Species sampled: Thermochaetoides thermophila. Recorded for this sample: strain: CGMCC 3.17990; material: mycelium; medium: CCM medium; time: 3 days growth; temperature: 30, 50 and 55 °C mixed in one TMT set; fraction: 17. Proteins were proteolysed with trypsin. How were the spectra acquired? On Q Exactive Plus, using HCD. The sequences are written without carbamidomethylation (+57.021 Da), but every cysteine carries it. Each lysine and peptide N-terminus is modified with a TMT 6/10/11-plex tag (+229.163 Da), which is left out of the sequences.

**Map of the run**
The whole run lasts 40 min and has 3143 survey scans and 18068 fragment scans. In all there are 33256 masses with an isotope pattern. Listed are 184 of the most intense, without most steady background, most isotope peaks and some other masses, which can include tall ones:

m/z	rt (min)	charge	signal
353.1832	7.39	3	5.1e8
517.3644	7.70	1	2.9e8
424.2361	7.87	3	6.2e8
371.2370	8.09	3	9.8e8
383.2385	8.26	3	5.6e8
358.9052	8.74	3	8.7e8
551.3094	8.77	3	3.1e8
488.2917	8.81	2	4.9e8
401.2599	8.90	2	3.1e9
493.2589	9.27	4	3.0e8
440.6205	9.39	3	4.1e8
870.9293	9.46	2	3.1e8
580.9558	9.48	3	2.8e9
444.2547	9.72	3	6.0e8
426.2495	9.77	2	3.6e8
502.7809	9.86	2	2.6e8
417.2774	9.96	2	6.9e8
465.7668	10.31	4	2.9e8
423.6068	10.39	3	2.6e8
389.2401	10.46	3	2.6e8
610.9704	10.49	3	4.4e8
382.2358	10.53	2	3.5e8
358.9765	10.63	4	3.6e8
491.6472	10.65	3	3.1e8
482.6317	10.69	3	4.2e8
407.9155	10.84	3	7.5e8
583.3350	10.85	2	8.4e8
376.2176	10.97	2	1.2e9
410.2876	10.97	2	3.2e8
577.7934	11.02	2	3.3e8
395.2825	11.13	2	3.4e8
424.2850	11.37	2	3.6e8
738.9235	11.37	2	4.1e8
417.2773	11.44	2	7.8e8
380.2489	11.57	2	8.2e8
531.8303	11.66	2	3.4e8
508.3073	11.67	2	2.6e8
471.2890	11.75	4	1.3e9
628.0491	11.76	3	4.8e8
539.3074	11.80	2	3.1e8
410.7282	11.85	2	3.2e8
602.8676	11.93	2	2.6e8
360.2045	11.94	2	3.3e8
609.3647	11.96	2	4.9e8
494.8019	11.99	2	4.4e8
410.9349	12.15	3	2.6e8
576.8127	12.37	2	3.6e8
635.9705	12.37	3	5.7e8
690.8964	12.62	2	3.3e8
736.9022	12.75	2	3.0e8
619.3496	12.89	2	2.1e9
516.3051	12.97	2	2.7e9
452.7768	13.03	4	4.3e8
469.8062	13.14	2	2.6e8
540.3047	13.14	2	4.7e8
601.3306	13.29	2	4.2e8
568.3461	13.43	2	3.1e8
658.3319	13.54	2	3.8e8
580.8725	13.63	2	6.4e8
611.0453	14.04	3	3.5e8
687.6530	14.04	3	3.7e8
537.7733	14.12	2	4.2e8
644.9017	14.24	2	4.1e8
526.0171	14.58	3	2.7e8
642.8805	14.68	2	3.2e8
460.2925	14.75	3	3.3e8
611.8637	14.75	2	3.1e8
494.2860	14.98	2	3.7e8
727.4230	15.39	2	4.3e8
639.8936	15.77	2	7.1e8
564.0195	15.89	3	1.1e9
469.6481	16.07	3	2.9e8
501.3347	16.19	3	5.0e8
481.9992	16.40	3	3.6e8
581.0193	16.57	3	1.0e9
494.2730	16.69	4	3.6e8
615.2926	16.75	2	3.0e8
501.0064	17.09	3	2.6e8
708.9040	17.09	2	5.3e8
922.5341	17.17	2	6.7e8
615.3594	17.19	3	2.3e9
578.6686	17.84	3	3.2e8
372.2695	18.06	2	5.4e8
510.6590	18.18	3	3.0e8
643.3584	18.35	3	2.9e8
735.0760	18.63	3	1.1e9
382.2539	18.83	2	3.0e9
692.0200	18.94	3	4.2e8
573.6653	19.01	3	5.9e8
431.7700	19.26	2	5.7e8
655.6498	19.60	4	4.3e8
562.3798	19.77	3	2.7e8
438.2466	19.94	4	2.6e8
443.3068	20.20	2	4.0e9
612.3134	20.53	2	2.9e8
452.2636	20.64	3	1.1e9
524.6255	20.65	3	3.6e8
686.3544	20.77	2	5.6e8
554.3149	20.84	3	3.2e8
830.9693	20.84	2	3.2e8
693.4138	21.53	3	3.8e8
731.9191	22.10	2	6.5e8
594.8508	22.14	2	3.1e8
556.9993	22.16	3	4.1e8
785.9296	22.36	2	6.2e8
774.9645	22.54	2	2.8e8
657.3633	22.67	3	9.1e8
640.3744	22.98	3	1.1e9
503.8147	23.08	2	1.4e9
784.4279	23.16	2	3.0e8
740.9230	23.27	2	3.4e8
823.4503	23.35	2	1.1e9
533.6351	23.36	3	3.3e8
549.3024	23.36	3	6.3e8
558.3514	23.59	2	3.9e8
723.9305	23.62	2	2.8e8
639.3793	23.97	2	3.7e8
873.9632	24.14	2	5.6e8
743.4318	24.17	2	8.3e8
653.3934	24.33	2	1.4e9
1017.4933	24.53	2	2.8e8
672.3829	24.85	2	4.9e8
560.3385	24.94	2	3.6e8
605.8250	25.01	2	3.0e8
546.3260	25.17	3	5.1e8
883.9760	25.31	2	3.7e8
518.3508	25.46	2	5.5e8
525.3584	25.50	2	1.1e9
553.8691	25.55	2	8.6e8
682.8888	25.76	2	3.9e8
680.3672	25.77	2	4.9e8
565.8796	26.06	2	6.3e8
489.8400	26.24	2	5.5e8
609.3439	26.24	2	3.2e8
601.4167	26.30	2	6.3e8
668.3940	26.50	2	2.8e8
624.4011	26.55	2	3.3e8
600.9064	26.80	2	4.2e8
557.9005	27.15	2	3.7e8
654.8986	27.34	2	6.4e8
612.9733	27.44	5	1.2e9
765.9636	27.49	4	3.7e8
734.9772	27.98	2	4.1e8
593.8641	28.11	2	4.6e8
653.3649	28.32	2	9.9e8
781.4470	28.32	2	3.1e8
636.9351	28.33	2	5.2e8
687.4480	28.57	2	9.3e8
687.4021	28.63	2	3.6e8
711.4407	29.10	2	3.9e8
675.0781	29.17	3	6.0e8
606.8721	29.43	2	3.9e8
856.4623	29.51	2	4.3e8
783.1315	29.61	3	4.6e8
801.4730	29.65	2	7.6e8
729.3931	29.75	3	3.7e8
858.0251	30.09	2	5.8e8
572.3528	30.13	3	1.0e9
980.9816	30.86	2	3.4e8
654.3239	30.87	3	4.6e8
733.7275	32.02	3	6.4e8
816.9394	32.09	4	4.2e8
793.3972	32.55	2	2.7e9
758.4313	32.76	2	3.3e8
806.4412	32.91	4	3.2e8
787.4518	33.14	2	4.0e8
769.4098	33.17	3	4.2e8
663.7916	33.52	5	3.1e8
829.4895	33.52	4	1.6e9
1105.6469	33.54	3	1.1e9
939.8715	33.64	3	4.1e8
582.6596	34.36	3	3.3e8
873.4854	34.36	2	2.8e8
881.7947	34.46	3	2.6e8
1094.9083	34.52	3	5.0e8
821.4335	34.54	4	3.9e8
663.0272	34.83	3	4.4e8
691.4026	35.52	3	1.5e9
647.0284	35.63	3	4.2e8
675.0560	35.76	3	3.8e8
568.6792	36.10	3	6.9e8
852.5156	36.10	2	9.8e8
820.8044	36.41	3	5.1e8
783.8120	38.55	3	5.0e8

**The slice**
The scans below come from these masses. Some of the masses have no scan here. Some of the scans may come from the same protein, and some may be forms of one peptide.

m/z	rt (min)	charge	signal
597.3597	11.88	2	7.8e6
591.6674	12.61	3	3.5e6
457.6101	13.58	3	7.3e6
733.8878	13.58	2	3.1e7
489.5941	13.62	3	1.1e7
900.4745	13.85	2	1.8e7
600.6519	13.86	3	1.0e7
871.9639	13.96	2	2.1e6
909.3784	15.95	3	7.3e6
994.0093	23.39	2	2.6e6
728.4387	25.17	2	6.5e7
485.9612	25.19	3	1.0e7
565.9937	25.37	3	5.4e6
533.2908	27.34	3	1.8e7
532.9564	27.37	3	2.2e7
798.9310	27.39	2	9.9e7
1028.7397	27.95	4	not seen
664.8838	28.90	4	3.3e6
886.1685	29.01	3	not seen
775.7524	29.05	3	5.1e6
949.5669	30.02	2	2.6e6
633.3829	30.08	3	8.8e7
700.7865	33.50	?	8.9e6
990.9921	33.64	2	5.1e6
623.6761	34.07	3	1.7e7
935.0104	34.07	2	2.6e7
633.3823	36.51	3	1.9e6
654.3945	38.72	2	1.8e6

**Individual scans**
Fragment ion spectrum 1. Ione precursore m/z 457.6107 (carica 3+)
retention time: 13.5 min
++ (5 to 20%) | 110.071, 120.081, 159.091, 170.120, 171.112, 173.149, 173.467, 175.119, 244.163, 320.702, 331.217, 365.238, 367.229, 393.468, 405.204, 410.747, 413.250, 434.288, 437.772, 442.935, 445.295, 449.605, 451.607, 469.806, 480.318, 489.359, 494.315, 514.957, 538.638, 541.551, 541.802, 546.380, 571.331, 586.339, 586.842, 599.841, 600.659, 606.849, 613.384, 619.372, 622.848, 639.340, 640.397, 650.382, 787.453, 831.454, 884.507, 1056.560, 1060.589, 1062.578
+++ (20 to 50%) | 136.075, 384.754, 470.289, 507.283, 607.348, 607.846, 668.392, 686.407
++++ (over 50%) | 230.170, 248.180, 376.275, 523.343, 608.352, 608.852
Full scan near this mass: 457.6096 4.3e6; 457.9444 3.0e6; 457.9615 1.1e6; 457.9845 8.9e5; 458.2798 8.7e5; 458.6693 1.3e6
Marked peaks:
376.28 → y1 +K
523.34 → y2 +F
686.41 → y3 +Y
787.45 → y4 +T
884.51 → y5 +P
331.22 → b1 +T
244.16 → b2++ +R
470.29 → b2-NH3
668.39 → b4-NH3
831.45 → b5-NH3
451.61 → precursor-H2O+++
120.08 → imm F
136.08 → imm Y
230.17 → whole tag
Potential peptides:
- TRPTYFK - 99%

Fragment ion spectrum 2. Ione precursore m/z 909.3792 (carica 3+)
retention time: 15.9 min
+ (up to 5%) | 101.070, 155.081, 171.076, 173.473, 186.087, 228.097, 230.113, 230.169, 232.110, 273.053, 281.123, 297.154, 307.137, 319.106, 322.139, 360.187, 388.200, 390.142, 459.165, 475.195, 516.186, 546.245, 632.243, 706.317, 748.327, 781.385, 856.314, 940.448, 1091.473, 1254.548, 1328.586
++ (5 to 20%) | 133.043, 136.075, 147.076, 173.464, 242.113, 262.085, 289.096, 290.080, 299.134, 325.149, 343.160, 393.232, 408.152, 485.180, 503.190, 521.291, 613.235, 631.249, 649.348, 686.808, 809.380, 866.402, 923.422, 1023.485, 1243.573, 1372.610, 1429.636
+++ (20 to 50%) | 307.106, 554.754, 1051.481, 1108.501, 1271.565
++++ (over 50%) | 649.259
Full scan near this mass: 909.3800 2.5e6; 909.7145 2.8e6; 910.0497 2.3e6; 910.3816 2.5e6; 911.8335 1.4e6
Marked peaks:
147.08 → y1 +Q
307.11 → y2 +C
408.15 → y3 +T
649.26 → y6 +PGS
748.33 → y7 +V
393.23 → b1 +Y
521.29 → b2 +Q
649.35 → b3 +Q
809.38 → b4 +C
866.40 → b5 +G
923.42 → b6 +G
1051.48 → b7 +Q
1108.50 → b8 +G
1271.57 → b9 +Y
1372.61 → b10 +T
1429.64 → b11 +G
289.10 → y2-H2O
290.08 → y2-NH3
390.14 → y3-H2O
631.25 → y6-H2O
1091.47 → b8-NH3
1254.55 → b9-NH3
781.39 → a4
1023.49 → a7
1243.57 → a9
155.08 → PG internal
186.09 → GQ internal
230.11 → TQ internal
242.11 → PGS internal
262.09 → CT internal
319.11 → TGC internal
322.14 → GYT internal
343.16 → PGST internal
503.19 → PGSTC internal
101.07 → imm Q
133.04 → imm C(cam)
136.08 → imm Y
230.17 → whole tag
Potential peptides:
- YQQCGGQGYTGCTQCVPGSTCQ - 99%

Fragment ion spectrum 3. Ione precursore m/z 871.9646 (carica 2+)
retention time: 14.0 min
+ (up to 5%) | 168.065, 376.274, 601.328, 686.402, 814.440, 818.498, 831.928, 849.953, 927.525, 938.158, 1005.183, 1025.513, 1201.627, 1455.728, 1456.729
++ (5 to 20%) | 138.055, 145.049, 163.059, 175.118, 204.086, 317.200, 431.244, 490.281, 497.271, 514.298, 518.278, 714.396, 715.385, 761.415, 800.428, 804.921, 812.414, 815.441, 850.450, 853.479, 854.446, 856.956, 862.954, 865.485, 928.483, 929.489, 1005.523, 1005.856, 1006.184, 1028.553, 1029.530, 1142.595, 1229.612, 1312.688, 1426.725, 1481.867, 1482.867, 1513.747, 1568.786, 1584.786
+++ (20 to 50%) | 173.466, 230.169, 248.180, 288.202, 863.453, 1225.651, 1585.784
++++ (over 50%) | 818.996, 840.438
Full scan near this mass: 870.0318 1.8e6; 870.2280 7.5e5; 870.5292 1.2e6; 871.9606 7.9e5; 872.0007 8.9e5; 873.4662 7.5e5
Marked peaks:
175.12 → y1 +R
288.20 → y2 +I
514.30 → y4 +PE
601.33 → y5 +S
814.44 → y7 +VN
928.48 → y8 +N
1029.53 → y9 +T
1225.65 → y11 +PV
1312.69 → y12 +S
1426.73 → y13 +N
317.20 → b1 +S
431.24 → b2 +N
518.28 → b3 +S
714.40 → b5 +PV
815.44 → b6 +T
929.49 → b7 +N
1028.55 → b8 +V
1142.60 → b9 +N
1455.73 → b12 +SPE
497.27 → y4-NH3
490.28 → a3
686.40 → a5
862.95 → precursor-H2O++
863.45 → precursor-NH3++
230.17 → whole tag
1456.73 → b12 isotope
Potential peptides:
- SNSPVTNVNSPEIR - 99%

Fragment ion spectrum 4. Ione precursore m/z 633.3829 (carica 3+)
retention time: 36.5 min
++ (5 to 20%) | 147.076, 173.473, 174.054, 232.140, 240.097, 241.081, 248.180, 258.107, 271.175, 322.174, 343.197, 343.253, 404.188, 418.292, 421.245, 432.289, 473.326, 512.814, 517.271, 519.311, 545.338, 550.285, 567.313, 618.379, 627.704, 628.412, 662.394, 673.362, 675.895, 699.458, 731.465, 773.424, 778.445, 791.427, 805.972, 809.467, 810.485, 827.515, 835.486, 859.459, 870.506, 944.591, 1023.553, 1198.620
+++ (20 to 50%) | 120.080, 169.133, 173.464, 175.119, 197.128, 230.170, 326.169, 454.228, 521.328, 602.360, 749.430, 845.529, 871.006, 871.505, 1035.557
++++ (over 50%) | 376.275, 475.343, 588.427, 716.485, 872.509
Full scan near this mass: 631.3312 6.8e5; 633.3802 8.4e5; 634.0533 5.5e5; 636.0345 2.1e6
Marked peaks:
175.12 → y1 +R
809.47 → y6
1035.56 → y8 +PE
1198.62 → y9 +Y
778.45 → y10++ +K
343.25 → b1 +I
432.29 → b3++ +KY
545.34 → b5++ +PE
602.36 → b6++ +N
675.90 → b7++ +F
749.43 → b8++ +F
805.97 → b9++ +I
271.18 → y2-NH3
627.70 → precursor-NH3+++
120.08 → imm F
230.17 → whole tag
Potential peptides:
- IKYPENFFILR - 65%
- LKYPENFFLLR - 35%
I/L variants: identical fragment masses.

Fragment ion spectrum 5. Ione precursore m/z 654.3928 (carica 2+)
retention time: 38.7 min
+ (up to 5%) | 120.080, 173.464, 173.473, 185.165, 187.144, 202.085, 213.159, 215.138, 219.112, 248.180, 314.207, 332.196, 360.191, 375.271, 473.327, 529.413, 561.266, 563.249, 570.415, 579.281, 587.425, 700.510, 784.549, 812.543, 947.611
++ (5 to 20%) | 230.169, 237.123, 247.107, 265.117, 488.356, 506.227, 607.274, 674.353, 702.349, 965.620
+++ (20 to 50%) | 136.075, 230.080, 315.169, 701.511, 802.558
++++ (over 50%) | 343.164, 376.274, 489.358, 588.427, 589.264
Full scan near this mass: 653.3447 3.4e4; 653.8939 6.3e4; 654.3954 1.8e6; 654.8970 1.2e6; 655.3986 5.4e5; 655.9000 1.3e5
Marked peaks: no assignments
Potential peptides: no confident match

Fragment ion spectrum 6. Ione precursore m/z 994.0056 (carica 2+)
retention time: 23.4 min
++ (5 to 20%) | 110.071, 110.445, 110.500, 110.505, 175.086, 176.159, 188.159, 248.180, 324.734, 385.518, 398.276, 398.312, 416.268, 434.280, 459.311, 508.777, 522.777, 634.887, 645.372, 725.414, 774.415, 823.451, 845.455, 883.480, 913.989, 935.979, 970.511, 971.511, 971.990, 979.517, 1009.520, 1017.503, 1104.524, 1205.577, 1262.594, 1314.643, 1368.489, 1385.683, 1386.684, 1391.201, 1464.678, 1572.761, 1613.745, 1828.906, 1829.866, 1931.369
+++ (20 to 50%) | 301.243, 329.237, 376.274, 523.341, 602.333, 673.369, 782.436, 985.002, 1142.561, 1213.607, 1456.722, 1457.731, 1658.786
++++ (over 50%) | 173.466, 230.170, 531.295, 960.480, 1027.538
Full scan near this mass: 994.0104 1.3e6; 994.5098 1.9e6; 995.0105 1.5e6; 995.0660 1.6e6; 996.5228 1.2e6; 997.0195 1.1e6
Marked peaks:
376.27 → y1 +K
523.34 → y2 +F
725.41 → y3 +W(ox)
782.44 → y4 +G
883.48 → y5 +T
970.51 → y6 +S
1027.54 → y7 +G
1142.56 → y8 +D
1213.61 → y9 +A
1314.64 → y10 +T
1385.68 → y11 +A
1456.72 → y12 +A
1658.79 → y14 +SD
329.24 → b1 +V
416.27 → b2 +S
531.30 → b3 +D
602.33 → b4 +A
673.37 → b5 +A
774.42 → b6 +T
845.46 → b7 +A
960.48 → b8 +D
1017.50 → b9 +G
1104.52 → b10 +S
1205.58 → b11 +T
1262.59 → b12 +G
1464.68 → b13 +W(ox)
1009.52 → y7-H2O
301.24 → a1
645.37 → a5
985.00 → precursor-H2O++
230.17 → whole tag
971.51 → y6 isotope
1386.68 → y11 isotope
1457.73 → y12 isotope
Potential peptides:
- VSDAATADGSTGW(ox)FK - 90%

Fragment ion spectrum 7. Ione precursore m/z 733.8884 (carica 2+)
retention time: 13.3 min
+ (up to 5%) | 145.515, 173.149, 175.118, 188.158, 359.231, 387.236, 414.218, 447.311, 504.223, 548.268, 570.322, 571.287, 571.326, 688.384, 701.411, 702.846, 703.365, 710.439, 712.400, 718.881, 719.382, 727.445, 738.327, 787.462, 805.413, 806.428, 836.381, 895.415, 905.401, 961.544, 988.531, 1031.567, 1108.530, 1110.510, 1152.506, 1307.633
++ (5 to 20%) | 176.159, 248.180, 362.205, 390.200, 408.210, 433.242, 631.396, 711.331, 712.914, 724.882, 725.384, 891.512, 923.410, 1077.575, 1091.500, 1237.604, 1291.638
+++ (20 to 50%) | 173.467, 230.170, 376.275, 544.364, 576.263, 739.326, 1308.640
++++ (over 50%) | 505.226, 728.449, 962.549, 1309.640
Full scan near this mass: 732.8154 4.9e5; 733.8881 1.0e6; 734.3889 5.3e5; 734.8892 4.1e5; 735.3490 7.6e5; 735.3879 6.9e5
Marked peaks:
376.28 → y1 +K
447.31 → y2 +A
544.36 → y3 +P
631.40 → y4 +S
728.45 → y5 +P
891.51 → y6 +Y
962.55 → y7 +A
1077.58 → y8 +N(deam)
390.20 → b1 +C
505.23 → b2 +N(deam)
576.26 → b3 +A
739.33 → b4 +Y
836.38 → b5 +P
923.41 → b6 +S
1091.50 → b8 +PA
710.44 → y5-H2O
905.40 → b6-H2O
362.21 → a1
548.27 → a3
711.33 → a4
895.42 → a6
724.88 → precursor-H2O++
230.17 → whole tag
725.38 → precursor-H2O++ isotope
Potential peptides:
- CN(deam)AYPSPAK - 99%

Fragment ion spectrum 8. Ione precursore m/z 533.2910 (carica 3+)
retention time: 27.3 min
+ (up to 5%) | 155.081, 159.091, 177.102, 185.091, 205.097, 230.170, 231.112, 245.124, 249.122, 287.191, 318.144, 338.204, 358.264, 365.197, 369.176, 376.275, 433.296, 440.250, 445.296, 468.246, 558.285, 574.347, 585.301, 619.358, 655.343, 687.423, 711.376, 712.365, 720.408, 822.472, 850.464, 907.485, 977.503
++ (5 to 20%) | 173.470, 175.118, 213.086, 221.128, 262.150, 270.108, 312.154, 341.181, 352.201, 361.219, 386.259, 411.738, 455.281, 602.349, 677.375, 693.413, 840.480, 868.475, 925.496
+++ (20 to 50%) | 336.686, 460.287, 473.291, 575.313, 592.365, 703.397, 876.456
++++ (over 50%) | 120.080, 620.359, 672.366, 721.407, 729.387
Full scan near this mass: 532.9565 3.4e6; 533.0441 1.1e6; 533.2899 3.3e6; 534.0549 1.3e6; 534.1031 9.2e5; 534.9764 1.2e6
Marked peaks:
175.12 → y1 +R
262.15 → y2 +S
361.22 → y3 +V
460.29 → y4 +V
575.31 → y5 +D
672.37 → y6 +P
336.69 → y6++
729.39 → y7 +G
365.20 → y7++
876.46 → y8 +F
977.50 → y9 +T
287.19 → b1 +G
386.26 → b2 +V
473.29 → b3 +S
620.36 → b4 +F
721.41 → b5 +T
868.48 → b6 +F
925.50 → b7 +G
245.12 → y2-NH3
558.29 → y5-NH3
655.34 → y6-NH3
711.38 → y7-H2O
712.37 → y7-NH3
455.28 → b3-H2O
602.35 → b4-H2O
703.40 → b5-H2O
850.46 → b6-H2O
907.49 → b7-H2O
358.26 → a2
445.30 → a3
592.37 → a4
693.41 → a5
840.48 → a6
155.08 → GP internal
177.10 → FG-CO internal
185.09 → PD-CO internal
205.10 → FG internal
213.09 → PD internal
221.13 → FT-CO internal
231.11 → FT-H2O internal
249.12 → FT internal
270.11 → GPD internal
312.15 → PDV internal
369.18 → GPDV internal
120.08 → imm F
230.17 → whole tag
Potential peptides:
- GVSFTFGPDVVSR via the M+1 peak - 99%

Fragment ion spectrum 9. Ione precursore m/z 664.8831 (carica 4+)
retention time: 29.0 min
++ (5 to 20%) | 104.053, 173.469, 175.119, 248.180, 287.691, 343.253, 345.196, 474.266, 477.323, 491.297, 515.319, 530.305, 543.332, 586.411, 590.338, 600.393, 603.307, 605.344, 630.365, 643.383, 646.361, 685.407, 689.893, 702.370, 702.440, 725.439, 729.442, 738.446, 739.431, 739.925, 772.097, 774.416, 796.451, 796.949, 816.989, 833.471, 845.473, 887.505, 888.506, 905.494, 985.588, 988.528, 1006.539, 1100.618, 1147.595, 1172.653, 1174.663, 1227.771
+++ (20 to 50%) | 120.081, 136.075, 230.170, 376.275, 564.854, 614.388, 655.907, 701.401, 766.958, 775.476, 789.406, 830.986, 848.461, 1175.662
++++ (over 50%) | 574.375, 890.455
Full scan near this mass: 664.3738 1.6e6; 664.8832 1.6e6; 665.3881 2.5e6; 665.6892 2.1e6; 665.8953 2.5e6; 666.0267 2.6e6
Marked peaks:
376.28 → y1 +K
477.32 → y2 +T
574.38 → y3 +P
287.69 → y3++
702.44 → y4 +Q
833.47 → y5 +M
515.32 → b5++
564.85 → b6++ +V
1227.77 → b7 +V
614.39 → b7++
738.45 → b9++ +TF
766.96 → b10++ +G
830.99 → b11++ +Q
685.41 → y4-NH3
655.91 → b8-H2O++
729.44 → b9-H2O++
104.05 → imm M
120.08 → imm F
136.08 → imm Y
230.17 → whole tag
Potential peptides:
- KIDVDVVTFGQYMQPTK - 90%

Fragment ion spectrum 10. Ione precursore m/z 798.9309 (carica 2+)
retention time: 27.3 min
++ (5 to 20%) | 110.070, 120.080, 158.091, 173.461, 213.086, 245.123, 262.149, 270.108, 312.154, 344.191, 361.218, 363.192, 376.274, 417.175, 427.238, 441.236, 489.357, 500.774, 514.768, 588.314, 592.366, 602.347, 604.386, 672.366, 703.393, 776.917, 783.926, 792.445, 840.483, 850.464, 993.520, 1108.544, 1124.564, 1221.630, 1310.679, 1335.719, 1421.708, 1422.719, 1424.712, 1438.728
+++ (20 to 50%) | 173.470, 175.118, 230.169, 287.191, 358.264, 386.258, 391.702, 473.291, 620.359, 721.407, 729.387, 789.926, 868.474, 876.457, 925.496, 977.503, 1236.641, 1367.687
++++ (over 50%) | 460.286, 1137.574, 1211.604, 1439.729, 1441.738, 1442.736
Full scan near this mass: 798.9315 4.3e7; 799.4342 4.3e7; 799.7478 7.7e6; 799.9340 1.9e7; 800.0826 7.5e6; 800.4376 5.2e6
Marked peaks:
175.12 → y1 +R
262.15 → y2 +S
361.22 → y3 +V
460.29 → y4 +V
672.37 → y6 +PD
729.39 → y7 +G
876.46 → y8 +F
977.50 → y9 +T
1124.56 → y10 +F
1211.60 → y11 +S
1310.68 → y12 +V
287.19 → b1 +G
386.26 → b2 +V
473.29 → b3 +S
620.36 → b4 +F
721.41 → b5 +T
868.47 → b6 +F
925.50 → b7 +G
1137.57 → b9 +PD
1236.64 → b10 +V
1335.72 → b11 +V
158.09 → y1-NH3
245.12 → y2-NH3
344.19 → y3-NH3
602.35 → b4-H2O
703.39 → b5-H2O
850.46 → b6-H2O
358.26 → a2
592.37 → a4
840.48 → a6
789.93 → precursor-H2O++
213.09 → PD internal
270.11 → GPD internal
312.15 → PDV internal
417.18 → FGPD internal
120.08 → imm F
230.17 → whole tag
Potential peptides:
- GVSFTFGPDVVSR - 99%

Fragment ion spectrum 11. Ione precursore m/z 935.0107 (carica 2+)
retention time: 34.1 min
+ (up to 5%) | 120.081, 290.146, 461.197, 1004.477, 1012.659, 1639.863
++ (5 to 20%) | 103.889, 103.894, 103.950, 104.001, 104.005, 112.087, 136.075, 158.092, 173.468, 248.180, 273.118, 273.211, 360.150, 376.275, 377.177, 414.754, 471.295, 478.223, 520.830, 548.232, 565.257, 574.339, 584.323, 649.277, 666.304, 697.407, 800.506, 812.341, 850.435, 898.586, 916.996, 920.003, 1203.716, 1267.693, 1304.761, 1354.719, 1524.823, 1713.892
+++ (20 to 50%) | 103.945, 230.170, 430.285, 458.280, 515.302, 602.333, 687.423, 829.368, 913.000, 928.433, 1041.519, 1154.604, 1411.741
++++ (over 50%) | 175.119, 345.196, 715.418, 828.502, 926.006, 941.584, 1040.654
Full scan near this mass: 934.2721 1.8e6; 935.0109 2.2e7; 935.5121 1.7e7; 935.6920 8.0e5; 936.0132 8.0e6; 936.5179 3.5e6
Marked peaks:
175.12 → y1 +R
290.15 → y2 +D
377.18 → y3 +S
478.22 → y4 +T
565.26 → y5 +S
666.30 → y6 +T
829.37 → y7 +Y
928.43 → y8 +V
1041.52 → y9 +L
1154.60 → y10 +L
1267.69 → y11 +L
1354.72 → y12 +S
1411.74 → y13 +G
1524.82 → y14 +L
345.20 → b1 +D
458.28 → b2 +L
515.30 → b3 +G
602.33 → b4 +S
715.42 → b5 +L
828.50 → b6 +L
941.58 → b7 +L
1040.65 → b8 +V
1203.72 → b9 +Y
1304.76 → b10 +T
158.09 → y1-NH3
273.12 → y2-NH3
360.15 → y3-NH3
461.20 → y4-NH3
548.23 → y5-NH3
649.28 → y6-NH3
812.34 → y7-NH3
584.32 → b4-H2O
697.41 → b5-H2O
430.29 → a2
574.34 → a4
687.42 → a5
800.51 → a6
1012.66 → a8
926.01 → precursor-H2O++
112.09 → imm R-NH3
136.08 → imm Y
230.17 → whole tag
Potential peptides:
- DLGSLLLVYTSTSDR - 99%

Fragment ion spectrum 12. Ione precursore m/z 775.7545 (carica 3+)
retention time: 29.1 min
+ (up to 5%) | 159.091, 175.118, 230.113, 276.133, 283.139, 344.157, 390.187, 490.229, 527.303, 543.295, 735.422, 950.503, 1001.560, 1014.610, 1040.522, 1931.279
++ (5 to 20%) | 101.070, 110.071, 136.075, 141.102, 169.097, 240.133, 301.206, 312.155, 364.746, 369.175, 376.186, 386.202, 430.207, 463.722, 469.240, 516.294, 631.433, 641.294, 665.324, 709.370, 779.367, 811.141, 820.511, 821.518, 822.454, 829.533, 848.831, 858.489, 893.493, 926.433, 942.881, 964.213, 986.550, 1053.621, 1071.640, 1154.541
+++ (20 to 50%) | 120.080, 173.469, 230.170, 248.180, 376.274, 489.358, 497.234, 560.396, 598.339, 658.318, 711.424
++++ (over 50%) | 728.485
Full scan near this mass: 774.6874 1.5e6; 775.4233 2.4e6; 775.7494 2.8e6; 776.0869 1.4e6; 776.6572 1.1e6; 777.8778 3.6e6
Marked peaks: no assignments
Potential peptides: not identified

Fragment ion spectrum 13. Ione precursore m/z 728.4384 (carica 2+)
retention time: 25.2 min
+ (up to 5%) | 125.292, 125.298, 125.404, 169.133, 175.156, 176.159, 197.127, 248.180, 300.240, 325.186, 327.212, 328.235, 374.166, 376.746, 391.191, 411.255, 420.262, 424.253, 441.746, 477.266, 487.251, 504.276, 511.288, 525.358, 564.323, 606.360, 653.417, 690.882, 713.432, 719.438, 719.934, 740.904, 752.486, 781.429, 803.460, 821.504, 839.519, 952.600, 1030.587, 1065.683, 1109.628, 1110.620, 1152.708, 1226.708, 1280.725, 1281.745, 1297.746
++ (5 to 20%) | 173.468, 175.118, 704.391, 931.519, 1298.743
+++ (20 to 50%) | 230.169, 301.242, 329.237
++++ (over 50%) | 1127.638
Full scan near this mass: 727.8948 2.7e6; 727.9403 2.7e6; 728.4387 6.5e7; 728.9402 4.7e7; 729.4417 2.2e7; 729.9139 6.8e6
Marked peaks:
175.12 → y1 +R
391.19 → y3 +SE
504.28 → y4 +L
704.39 → y6 +SI
803.46 → y7 +V
931.52 → y8 +Q
1030.59 → y9 +V
1127.64 → y10 +P
564.32 → y10++
329.24 → b1 +V
525.36 → b3 +PV
653.42 → b4 +Q
752.49 → b5 +V
839.52 → b6 +S
952.60 → b7 +I
1065.68 → b8 +L
1152.71 → b9 +S
374.17 → y3-NH3
487.25 → y4-NH3
1109.63 → y10-H2O
1110.62 → y10-NH3
821.50 → b6-H2O
301.24 → a1
719.44 → precursor-H2O++
169.13 → PV-CO internal
197.13 → PV internal
325.19 → PVQ internal
424.25 → PVQV internal
511.29 → PVQVS internal
230.17 → whole tag
719.93 → precursor-H2O++ isotope
Potential peptides:
- VPVQVSILSER - 99%

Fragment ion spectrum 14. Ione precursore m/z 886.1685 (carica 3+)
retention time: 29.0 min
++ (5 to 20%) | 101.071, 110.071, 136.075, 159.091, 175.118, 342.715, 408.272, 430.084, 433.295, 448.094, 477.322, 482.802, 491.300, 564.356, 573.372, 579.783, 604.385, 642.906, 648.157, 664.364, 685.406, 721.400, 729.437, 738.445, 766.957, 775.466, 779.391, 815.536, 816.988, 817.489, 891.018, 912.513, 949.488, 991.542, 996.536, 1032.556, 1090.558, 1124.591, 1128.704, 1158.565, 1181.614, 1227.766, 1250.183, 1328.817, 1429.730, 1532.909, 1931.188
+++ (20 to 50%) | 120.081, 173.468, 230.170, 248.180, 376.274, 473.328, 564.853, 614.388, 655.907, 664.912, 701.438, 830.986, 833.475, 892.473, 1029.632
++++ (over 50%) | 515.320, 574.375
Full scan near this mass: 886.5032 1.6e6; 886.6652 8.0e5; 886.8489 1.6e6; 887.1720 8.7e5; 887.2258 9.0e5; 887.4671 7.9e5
The same neutral mass as scan 9, at another charge and at about the same time. The peaks in common include that scan's b7++, b9++, b10++, b11++, y1, y2, y3 and y5.
Marked peaks:
376.27 → y1 +K
477.32 → y2 +T
574.38 → y3 +P
833.48 → y5 +MQ
996.54 → y6 +Y
1124.59 → y7 +Q
1181.61 → y8 +G
1429.73 → y10 +TF
815.54 → b3 +KID
408.27 → b3++
1029.63 → b5 +VD
515.32 → b5++
1128.70 → b6 +V
564.85 → b6++
1227.77 → b7 +V
614.39 → b7++
1328.82 → b8 +T
664.91 → b8++
738.45 → b9++ +F
1532.91 → b10 +G
766.96 → b10++
830.99 → b11++ +Q
912.51 → b12++ +Y
685.41 → y4-NH3
342.72 → y4-H2O++
655.91 → b8-H2O++
729.44 → b9-H2O++
101.07 → imm Q
120.08 → imm F
136.08 → imm Y
230.17 → whole tag
Potential peptides:
- KIDVDVVTFGQYMQPTK - 99%

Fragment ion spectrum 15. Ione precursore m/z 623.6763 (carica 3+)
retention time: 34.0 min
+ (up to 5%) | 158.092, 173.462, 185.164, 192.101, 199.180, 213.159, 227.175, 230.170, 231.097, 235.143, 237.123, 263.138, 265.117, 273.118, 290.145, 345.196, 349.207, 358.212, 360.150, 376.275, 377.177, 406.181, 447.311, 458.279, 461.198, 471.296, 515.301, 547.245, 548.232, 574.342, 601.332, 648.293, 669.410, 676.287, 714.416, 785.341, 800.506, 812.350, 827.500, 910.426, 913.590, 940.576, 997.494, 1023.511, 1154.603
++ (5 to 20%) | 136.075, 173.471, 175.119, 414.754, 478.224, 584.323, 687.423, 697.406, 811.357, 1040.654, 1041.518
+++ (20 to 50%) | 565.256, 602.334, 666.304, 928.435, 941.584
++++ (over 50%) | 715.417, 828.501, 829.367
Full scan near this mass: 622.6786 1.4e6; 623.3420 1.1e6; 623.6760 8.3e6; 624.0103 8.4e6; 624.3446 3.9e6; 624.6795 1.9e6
Same neutral mass as scan 11, in a different charge state and at about the same time. Shared peaks include scan 11's y3, y4, y5, y6, y7, y8, y9 and y10.
Marked peaks:
175.12 → y1 +R
290.15 → y2 +D
377.18 → y3 +S
478.22 → y4 +T
565.26 → y5 +S
666.30 → y6 +T
829.37 → y7 +Y
928.44 → y8 +V
1041.52 → y9 +L
1154.60 → y10 +L
345.20 → b1 +D
458.28 → b2 +L
515.30 → b3 +G
602.33 → b4 +S
715.42 → b5 +L
828.50 → b6 +L
941.58 → b7 +L
1040.65 → b8 +V
158.09 → y1-NH3
273.12 → y2-NH3
360.15 → y3-NH3
461.20 → y4-NH3
547.25 → y5-H2O
548.23 → y5-NH3
648.29 → y6-H2O
811.36 → y7-H2O
406.18 → y7-H2O++
910.43 → y8-H2O
1023.51 → y9-H2O
584.32 → b4-H2O
697.41 → b5-H2O
574.34 → a4
687.42 → a5
800.51 → a6
913.59 → a7
185.16 → LV-CO internal
199.18 → LL-CO internal
213.16 → LV internal
227.18 → LL internal
235.14 → VY-CO internal
237.12 → YT-CO internal
263.14 → VY internal
265.12 → YT internal
136.08 → imm Y
230.17 → whole tag
Potential peptides:
- DLGSLLLVYTSTSDR - 99%

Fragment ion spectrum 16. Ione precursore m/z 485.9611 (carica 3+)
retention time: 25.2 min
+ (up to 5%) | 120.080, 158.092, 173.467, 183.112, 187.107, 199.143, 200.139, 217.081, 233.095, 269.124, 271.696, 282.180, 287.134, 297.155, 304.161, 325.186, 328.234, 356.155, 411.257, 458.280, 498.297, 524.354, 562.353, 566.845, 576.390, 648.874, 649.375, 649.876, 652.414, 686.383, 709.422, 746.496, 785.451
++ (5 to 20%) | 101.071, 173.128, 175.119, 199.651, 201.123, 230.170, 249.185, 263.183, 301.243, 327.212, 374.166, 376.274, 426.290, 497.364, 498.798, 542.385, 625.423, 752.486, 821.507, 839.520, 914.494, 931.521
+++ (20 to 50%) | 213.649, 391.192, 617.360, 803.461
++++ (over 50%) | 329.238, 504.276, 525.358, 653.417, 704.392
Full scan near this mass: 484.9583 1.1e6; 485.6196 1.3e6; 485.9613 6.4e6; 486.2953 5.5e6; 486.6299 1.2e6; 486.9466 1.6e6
The same neutral mass as scan 13, at another charge and at about the same time. Shared peaks include that scan's b5, b6, y1, y3, y4, y6, y7 and y8.
Marked peaks:
175.12 → y1 +R
304.16 → y2 +E
391.19 → y3 +S
504.28 → y4 +L
617.36 → y5 +I
704.39 → y6 +S
803.46 → y7 +V
931.52 → y8 +Q
329.24 → b1 +V
426.29 → b2 +P
525.36 → b3 +V
653.42 → b4 +Q
752.49 → b5 +V
839.52 → b6 +S
158.09 → y1-NH3
287.13 → y2-NH3
374.17 → y3-NH3
686.38 → y6-H2O
785.45 → y7-H2O
914.49 → y8-NH3
821.51 → b6-H2O
301.24 → a1
497.36 → a3
625.42 → a4
173.13 → SI-CO internal
183.11 → SI-H2O internal
187.11 → VS internal
201.12 → SI internal
217.08 → SE internal
325.19 → PVQ internal
101.07 → imm Q
230.17 → whole tag
Potential peptides:
- VPVQVSILSER - 99%

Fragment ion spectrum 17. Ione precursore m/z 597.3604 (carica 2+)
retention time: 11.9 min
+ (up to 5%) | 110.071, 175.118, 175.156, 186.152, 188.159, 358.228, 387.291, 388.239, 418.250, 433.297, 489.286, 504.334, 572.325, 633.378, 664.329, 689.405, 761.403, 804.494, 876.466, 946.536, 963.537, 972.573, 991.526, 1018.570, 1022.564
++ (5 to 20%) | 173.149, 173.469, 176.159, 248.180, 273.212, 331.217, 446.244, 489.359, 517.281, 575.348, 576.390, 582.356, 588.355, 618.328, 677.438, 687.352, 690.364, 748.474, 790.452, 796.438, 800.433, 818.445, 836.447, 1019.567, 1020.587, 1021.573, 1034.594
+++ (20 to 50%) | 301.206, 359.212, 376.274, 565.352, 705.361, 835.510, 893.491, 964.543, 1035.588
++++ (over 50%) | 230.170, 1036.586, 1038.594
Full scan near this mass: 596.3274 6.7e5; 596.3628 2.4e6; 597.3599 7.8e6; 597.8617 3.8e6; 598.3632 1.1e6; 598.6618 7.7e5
Marked peaks:
376.27 → y1 +K
489.36 → y2 +I
576.39 → y3 +S
677.44 → y4 +T
748.47 → y5 +A
835.51 → y6 +S
359.21 → b1 +E
446.24 → b2 +S
517.28 → b3 +A
618.33 → b4 +T
705.36 → b5 +S
818.45 → b6 +I
687.35 → b5-H2O
800.43 → b6-H2O
331.22 → a1
489.29 → a3
790.45 → a6
588.36 → precursor-H2O++
230.17 → whole tag
Potential peptides:
- ESATSIK - 99%

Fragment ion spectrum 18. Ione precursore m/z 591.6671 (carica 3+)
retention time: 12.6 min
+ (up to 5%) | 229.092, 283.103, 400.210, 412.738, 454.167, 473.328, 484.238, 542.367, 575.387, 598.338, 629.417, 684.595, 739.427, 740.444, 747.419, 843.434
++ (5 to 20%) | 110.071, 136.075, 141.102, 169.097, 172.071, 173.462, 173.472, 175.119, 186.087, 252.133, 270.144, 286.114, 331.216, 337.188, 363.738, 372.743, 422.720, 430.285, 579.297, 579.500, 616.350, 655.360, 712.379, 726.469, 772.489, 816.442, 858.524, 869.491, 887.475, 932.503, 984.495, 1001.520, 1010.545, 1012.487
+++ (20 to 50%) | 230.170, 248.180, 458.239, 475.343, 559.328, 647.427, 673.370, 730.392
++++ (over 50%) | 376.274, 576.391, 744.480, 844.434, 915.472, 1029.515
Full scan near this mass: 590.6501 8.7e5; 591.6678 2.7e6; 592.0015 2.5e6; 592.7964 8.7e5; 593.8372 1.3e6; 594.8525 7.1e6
Marked peaks:
376.27 → y1 +K
475.34 → y2 +V
576.39 → y3 +T
647.43 → y4 +A
744.48 → y5 +P
372.74 → y5++
858.52 → y6 +N
331.22 → b1 +T
430.29 → b2 +V
559.33 → b3 +E
616.35 → b4 +G
673.37 → b5 +G
730.39 → b6 +G
844.43 → b7 +N
915.47 → b8 +A
1029.52 → b9 +N
629.42 → y4-H2O
726.47 → y5-H2O
363.74 → y5-H2O++
598.34 → b4-H2O
655.36 → b5-H2O
712.38 → b6-H2O
1012.49 → b9-NH3
816.44 → a7
887.48 → a8
1001.52 → a9
141.10 → PA-CO internal
169.10 → PA internal
172.07 → GN internal
186.09 → NA internal
229.09 → GGN internal
252.13 → PAT-H2O internal
270.14 → PAT internal
286.11 → GGGN internal
230.17 → whole tag
Potential peptides:
- TVEGGGNANPATVK - 99%

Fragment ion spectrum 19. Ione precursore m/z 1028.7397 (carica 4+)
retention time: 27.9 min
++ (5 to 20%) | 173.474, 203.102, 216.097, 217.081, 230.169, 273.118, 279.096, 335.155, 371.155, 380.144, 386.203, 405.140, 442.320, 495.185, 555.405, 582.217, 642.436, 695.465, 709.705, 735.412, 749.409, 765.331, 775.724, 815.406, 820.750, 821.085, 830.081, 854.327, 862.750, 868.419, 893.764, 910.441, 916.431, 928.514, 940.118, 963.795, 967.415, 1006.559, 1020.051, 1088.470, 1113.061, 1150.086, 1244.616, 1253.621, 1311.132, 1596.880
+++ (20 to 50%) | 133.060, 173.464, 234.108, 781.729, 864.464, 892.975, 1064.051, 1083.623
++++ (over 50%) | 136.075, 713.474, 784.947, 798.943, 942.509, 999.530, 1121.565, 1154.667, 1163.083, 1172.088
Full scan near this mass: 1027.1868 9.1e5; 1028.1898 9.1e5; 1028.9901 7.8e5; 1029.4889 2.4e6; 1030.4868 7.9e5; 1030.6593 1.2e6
Marked peaks: no assignments
Potential peptides: no peptide assigned

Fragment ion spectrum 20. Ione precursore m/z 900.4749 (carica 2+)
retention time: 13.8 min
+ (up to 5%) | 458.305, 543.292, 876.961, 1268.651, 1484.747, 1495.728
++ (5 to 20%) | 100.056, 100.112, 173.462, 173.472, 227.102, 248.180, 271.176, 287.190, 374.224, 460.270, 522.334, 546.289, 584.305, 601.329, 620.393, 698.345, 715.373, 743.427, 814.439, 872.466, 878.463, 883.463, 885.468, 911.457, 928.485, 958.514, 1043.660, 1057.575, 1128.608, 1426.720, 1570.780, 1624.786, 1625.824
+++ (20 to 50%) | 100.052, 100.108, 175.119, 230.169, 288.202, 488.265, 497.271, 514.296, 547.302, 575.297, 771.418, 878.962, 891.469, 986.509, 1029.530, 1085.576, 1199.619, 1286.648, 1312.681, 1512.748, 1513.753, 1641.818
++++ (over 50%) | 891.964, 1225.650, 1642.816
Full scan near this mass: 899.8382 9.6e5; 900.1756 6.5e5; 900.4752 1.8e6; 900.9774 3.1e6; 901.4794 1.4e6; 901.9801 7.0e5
Against scan 3, the neutral mass is about 57.02 Da heavier. Shared peaks include that scan's y4, y5, y7, y8, y9, y11, y12 and y13. Shifted by that mass: scan 3's b1 to 374.22 (b2 here), b2 to 488.27 (b3 here), b3 to 575.30 (b4 here), b5 to 771.42 (b6 here), b6 to 872.47 (b7 here).
Marked peaks:
175.12 → y1 +R
288.20 → y2 +I
514.30 → y4 +PE
601.33 → y5 +S
715.37 → y6 +N
814.44 → y7 +V
928.49 → y8 +N
1029.53 → y9 +T
1225.65 → y11 +PV
1312.68 → y12 +S
1426.72 → y13 +N
1513.75 → y14 +S
287.19 → b1 +G
374.22 → b2 +S
488.27 → b3 +N
575.30 → b4 +S
771.42 → b6 +PV
872.47 → b7 +T
986.51 → b8 +N
1085.58 → b9 +V
1199.62 → b10 +N
1286.65 → b11 +S
1512.75 → b13 +PE
1625.82 → b14 +I
271.18 → y2-NH3
497.27 → y4-NH3
584.31 → y5-NH3
698.35 → y6-NH3
911.46 → y8-NH3
1268.65 → b11-H2O
1495.73 → b13-NH3
460.27 → a3
547.30 → a4
743.43 → a6
958.51 → a8
1057.58 → a9
1484.75 → a13
891.47 → precursor-H2O++
891.96 → precursor-NH3++
227.10 → PE internal
230.17 → whole tag
Potential peptides:
- GSNSPVTNVNSPEIR - 99%

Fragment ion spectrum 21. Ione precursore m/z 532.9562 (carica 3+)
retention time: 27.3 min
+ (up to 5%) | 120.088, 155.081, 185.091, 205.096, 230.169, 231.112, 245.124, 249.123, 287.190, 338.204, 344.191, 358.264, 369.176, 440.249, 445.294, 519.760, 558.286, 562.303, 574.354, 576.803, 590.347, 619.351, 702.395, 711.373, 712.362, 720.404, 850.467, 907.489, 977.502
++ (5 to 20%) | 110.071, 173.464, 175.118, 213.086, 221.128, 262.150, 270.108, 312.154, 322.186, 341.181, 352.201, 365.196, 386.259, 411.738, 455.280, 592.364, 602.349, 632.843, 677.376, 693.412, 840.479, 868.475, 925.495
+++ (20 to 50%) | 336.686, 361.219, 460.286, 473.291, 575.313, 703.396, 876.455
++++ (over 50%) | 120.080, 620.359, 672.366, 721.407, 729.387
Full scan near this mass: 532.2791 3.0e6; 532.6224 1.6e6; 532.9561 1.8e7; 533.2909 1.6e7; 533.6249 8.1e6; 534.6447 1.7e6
The same neutral mass as scan 10, in a different charge state and at about the same time. Shared peaks include that scan's y1, y2, y3, y4, y6, y7, y8 and y9.
Marked peaks:
175.12 → y1 +R
262.15 → y2 +S
361.22 → y3 +V
460.29 → y4 +V
575.31 → y5 +D
672.37 → y6 +P
336.69 → y6++
729.39 → y7 +G
365.20 → y7++
876.46 → y8 +F
977.50 → y9 +T
287.19 → b1 +G
386.26 → b2 +V
473.29 → b3 +S
620.36 → b4 +F
721.41 → b5 +T
868.48 → b6 +F
925.50 → b7 +G
245.12 → y2-NH3
344.19 → y3-NH3
558.29 → y5-NH3
711.37 → y7-H2O
712.36 → y7-NH3
455.28 → b3-H2O
602.35 → b4-H2O
703.40 → b5-H2O
850.47 → b6-H2O
907.49 → b7-H2O
358.26 → a2
445.29 → a3
592.36 → a4
693.41 → a5
840.48 → a6
155.08 → GP internal
185.09 → PD-CO internal
205.10 → FG internal
213.09 → PD internal
221.13 → FT-CO internal
231.11 → FT-H2O internal
249.12 → FT internal
270.11 → GPD internal
312.15 → PDV internal
369.18 → GPDV internal
120.08 → imm F
230.17 → whole tag
Potential peptides:
- GVSFTFGPDVVSR - 99%

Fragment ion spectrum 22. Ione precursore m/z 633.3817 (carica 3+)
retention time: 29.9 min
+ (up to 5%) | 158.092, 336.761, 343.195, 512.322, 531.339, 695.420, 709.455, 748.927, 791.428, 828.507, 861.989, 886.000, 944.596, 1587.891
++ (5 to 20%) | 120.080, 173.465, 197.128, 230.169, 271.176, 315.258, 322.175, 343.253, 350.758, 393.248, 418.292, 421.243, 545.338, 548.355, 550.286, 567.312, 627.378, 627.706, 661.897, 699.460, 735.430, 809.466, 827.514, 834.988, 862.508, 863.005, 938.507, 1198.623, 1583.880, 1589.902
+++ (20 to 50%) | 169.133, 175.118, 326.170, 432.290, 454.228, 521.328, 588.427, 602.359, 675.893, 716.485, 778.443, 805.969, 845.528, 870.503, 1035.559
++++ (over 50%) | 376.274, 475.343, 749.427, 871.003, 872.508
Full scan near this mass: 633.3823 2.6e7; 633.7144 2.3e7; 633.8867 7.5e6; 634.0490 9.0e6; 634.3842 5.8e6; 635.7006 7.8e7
Marked peaks:
175.12 → y1 +R
548.36 → y4 +FIL
695.42 → y5 +F
809.47 → y6 +N
938.51 → y7 +E
1035.56 → y8 +P
1198.62 → y9 +Y
778.44 → y10++ +K
343.25 → b1 +I
350.76 → b2++ +K
432.29 → b3++ +Y
545.34 → b5++ +PE
602.36 → b6++ +N
675.89 → b7++ +F
749.43 → b8++ +F
805.97 → b9++ +I
862.51 → b10++ +L
158.09 → y1-NH3
271.18 → y2-NH3
315.26 → a1
627.38 → precursor-H2O+++
627.71 → precursor-NH3+++
120.08 → imm F
230.17 → whole tag
863.01 → b10++ isotope
Potential peptides:
- IKYPENFFILR - 65%
- LKYPENFFLLR - 35%
I/L variants: identical fragment masses.

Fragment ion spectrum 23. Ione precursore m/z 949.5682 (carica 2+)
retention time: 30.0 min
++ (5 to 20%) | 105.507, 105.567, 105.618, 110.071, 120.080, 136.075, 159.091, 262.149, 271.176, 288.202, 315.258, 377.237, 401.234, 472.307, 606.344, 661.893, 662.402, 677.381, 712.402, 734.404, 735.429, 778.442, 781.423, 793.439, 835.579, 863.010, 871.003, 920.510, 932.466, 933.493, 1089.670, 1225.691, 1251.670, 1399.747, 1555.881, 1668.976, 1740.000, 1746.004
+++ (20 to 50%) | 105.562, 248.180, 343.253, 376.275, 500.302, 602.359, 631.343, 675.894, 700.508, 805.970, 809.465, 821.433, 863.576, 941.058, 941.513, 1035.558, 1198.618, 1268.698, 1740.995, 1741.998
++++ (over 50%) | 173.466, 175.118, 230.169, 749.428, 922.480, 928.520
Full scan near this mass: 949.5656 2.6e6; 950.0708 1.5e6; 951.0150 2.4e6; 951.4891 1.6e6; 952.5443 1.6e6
Marked peaks:
175.12 → y1 +R
288.20 → y2 +L
809.47 → y6
1035.56 → y8 +PE
1198.62 → y9 +Y
1555.88 → y10 +K
778.44 → y10++
343.25 → b1 +I
700.51 → b2 +K
863.58 → b3 +Y
1089.67 → b5 +PE
602.36 → b6++ +N
675.89 → b7++ +F
749.43 → b8++ +F
805.97 → b9++ +I
271.18 → y2-NH3
315.26 → a1
835.58 → a3
941.06 → precursor-NH3++
120.08 → imm F
136.08 → imm Y
230.17 → whole tag
Potential peptides:
- IKYPENFFILR - 65%
- LKYPENFFLLR - 35%
I/L variants: identical fragment masses.

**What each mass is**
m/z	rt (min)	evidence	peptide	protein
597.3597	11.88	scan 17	ESATSIK	Coatomer subunit beta' (G0S7Y9)
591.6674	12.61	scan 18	TVEGGGNANPATVK	lytic cellulose monooxygenase (C4-dehydrogenating) (G0S408)
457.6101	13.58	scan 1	TRPTYFK	Lipoyl synthase, mitochondrial (G0S1T9)
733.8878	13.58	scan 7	CN(deam)AYPSPAK	lytic cellulose monooxygenase (C4-dehydrogenating) (G0S408)
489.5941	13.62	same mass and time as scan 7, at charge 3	CN(deam)AYPSPAK	lytic cellulose monooxygenase (C4-dehydrogenating) (G0S408)
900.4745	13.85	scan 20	GSNSPVTNVNSPEIR	lytic cellulose monooxygenase (C4-dehydrogenating) (G0S408)
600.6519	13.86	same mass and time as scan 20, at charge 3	GSNSPVTNVNSPEIR	lytic cellulose monooxygenase (C4-dehydrogenating) (G0S408)
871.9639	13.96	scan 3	SNSPVTNVNSPEIR	lytic cellulose monooxygenase (C4-dehydrogenating) (G0S408)
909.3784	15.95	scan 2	YQQCGGQGYTGCTQCVPGSTCQ	lytic cellulose monooxygenase (C4-dehydrogenating) (G0S408)
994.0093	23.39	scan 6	VSDAATADGSTGW(ox)FK	lytic cellulose monooxygenase (C4-dehydrogenating) (G0S408)
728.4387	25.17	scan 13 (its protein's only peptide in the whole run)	VPVQVSILSER	Putative oxysterol binding protein (G0SDA8) (rests on one peptide)
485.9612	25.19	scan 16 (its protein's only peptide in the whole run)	VPVQVSILSER	Putative oxysterol binding protein (G0SDA8) (rests on one peptide)
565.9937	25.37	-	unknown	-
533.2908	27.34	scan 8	GVSFTFGPDVVSR via the M+1 peak	Serine/threonine-protein phosphatase (G0SHA9)
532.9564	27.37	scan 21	GVSFTFGPDVVSR	Serine/threonine-protein phosphatase (G0SHA9)
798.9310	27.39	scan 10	GVSFTFGPDVVSR	Serine/threonine-protein phosphatase (G0SHA9)
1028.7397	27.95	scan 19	unknown	-
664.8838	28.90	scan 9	KIDVDVVTFGQYMQPTK	Lipoyl synthase, mitochondrial (G0S1T9)
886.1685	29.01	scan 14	KIDVDVVTFGQYMQPTK	Lipoyl synthase, mitochondrial (G0S1T9)
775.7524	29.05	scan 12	unknown	-
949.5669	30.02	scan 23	IKYPENFFILR (I or L uncertain)	Serine/threonine-protein phosphatase (G0SHA9)
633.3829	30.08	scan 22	IKYPENFFILR (I or L uncertain)	Serine/threonine-protein phosphatase (G0SHA9)
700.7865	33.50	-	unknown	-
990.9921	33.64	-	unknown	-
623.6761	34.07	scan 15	DLGSLLLVYTSTSDR	Coatomer subunit beta' (G0S7Y9)
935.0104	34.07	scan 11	DLGSLLLVYTSTSDR	Coatomer subunit beta' (G0S7Y9)
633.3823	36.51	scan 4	IKYPENFFILR (I or L uncertain)	Serine/threonine-protein phosphatase (G0SHA9)
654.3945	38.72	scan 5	unknown	-

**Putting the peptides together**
- Scans 1, 9 and 14: 2 peptides of Lipoyl synthase, mitochondrial (CTHT_0014790, G0S1T9, Chaetomium thermophilum). These scans cover residues 69-75 and 345-361 of its 438 residues.
- Scans 2, 3, 6, 7, 18 and 20: 6 peptides of lytic cellulose monooxygenase (C4-dehydrogenating) (CTHT_0022130, G0S408, Chaetomium thermophilum). These scans cover residues 42-65, 109-123, 196-209 and 290-311 of its 322 residues.
- Scans 4, 8, 10, 21, 22 and 23: 2 peptides of Serine/threonine-protein phosphatase (CTHT_0069360, G0SHA9, Chaetomium thermophilum). These scans cover residues 112-122 and 222-234 of its 323 residues.
- Scans 11, 15 and 17: 2 peptides of Coatomer subunit beta' (CTHT_0037490, G0S7Y9, Chaetomium thermophilum). These scans cover residues 406-412 and 694-708 of its 833 residues.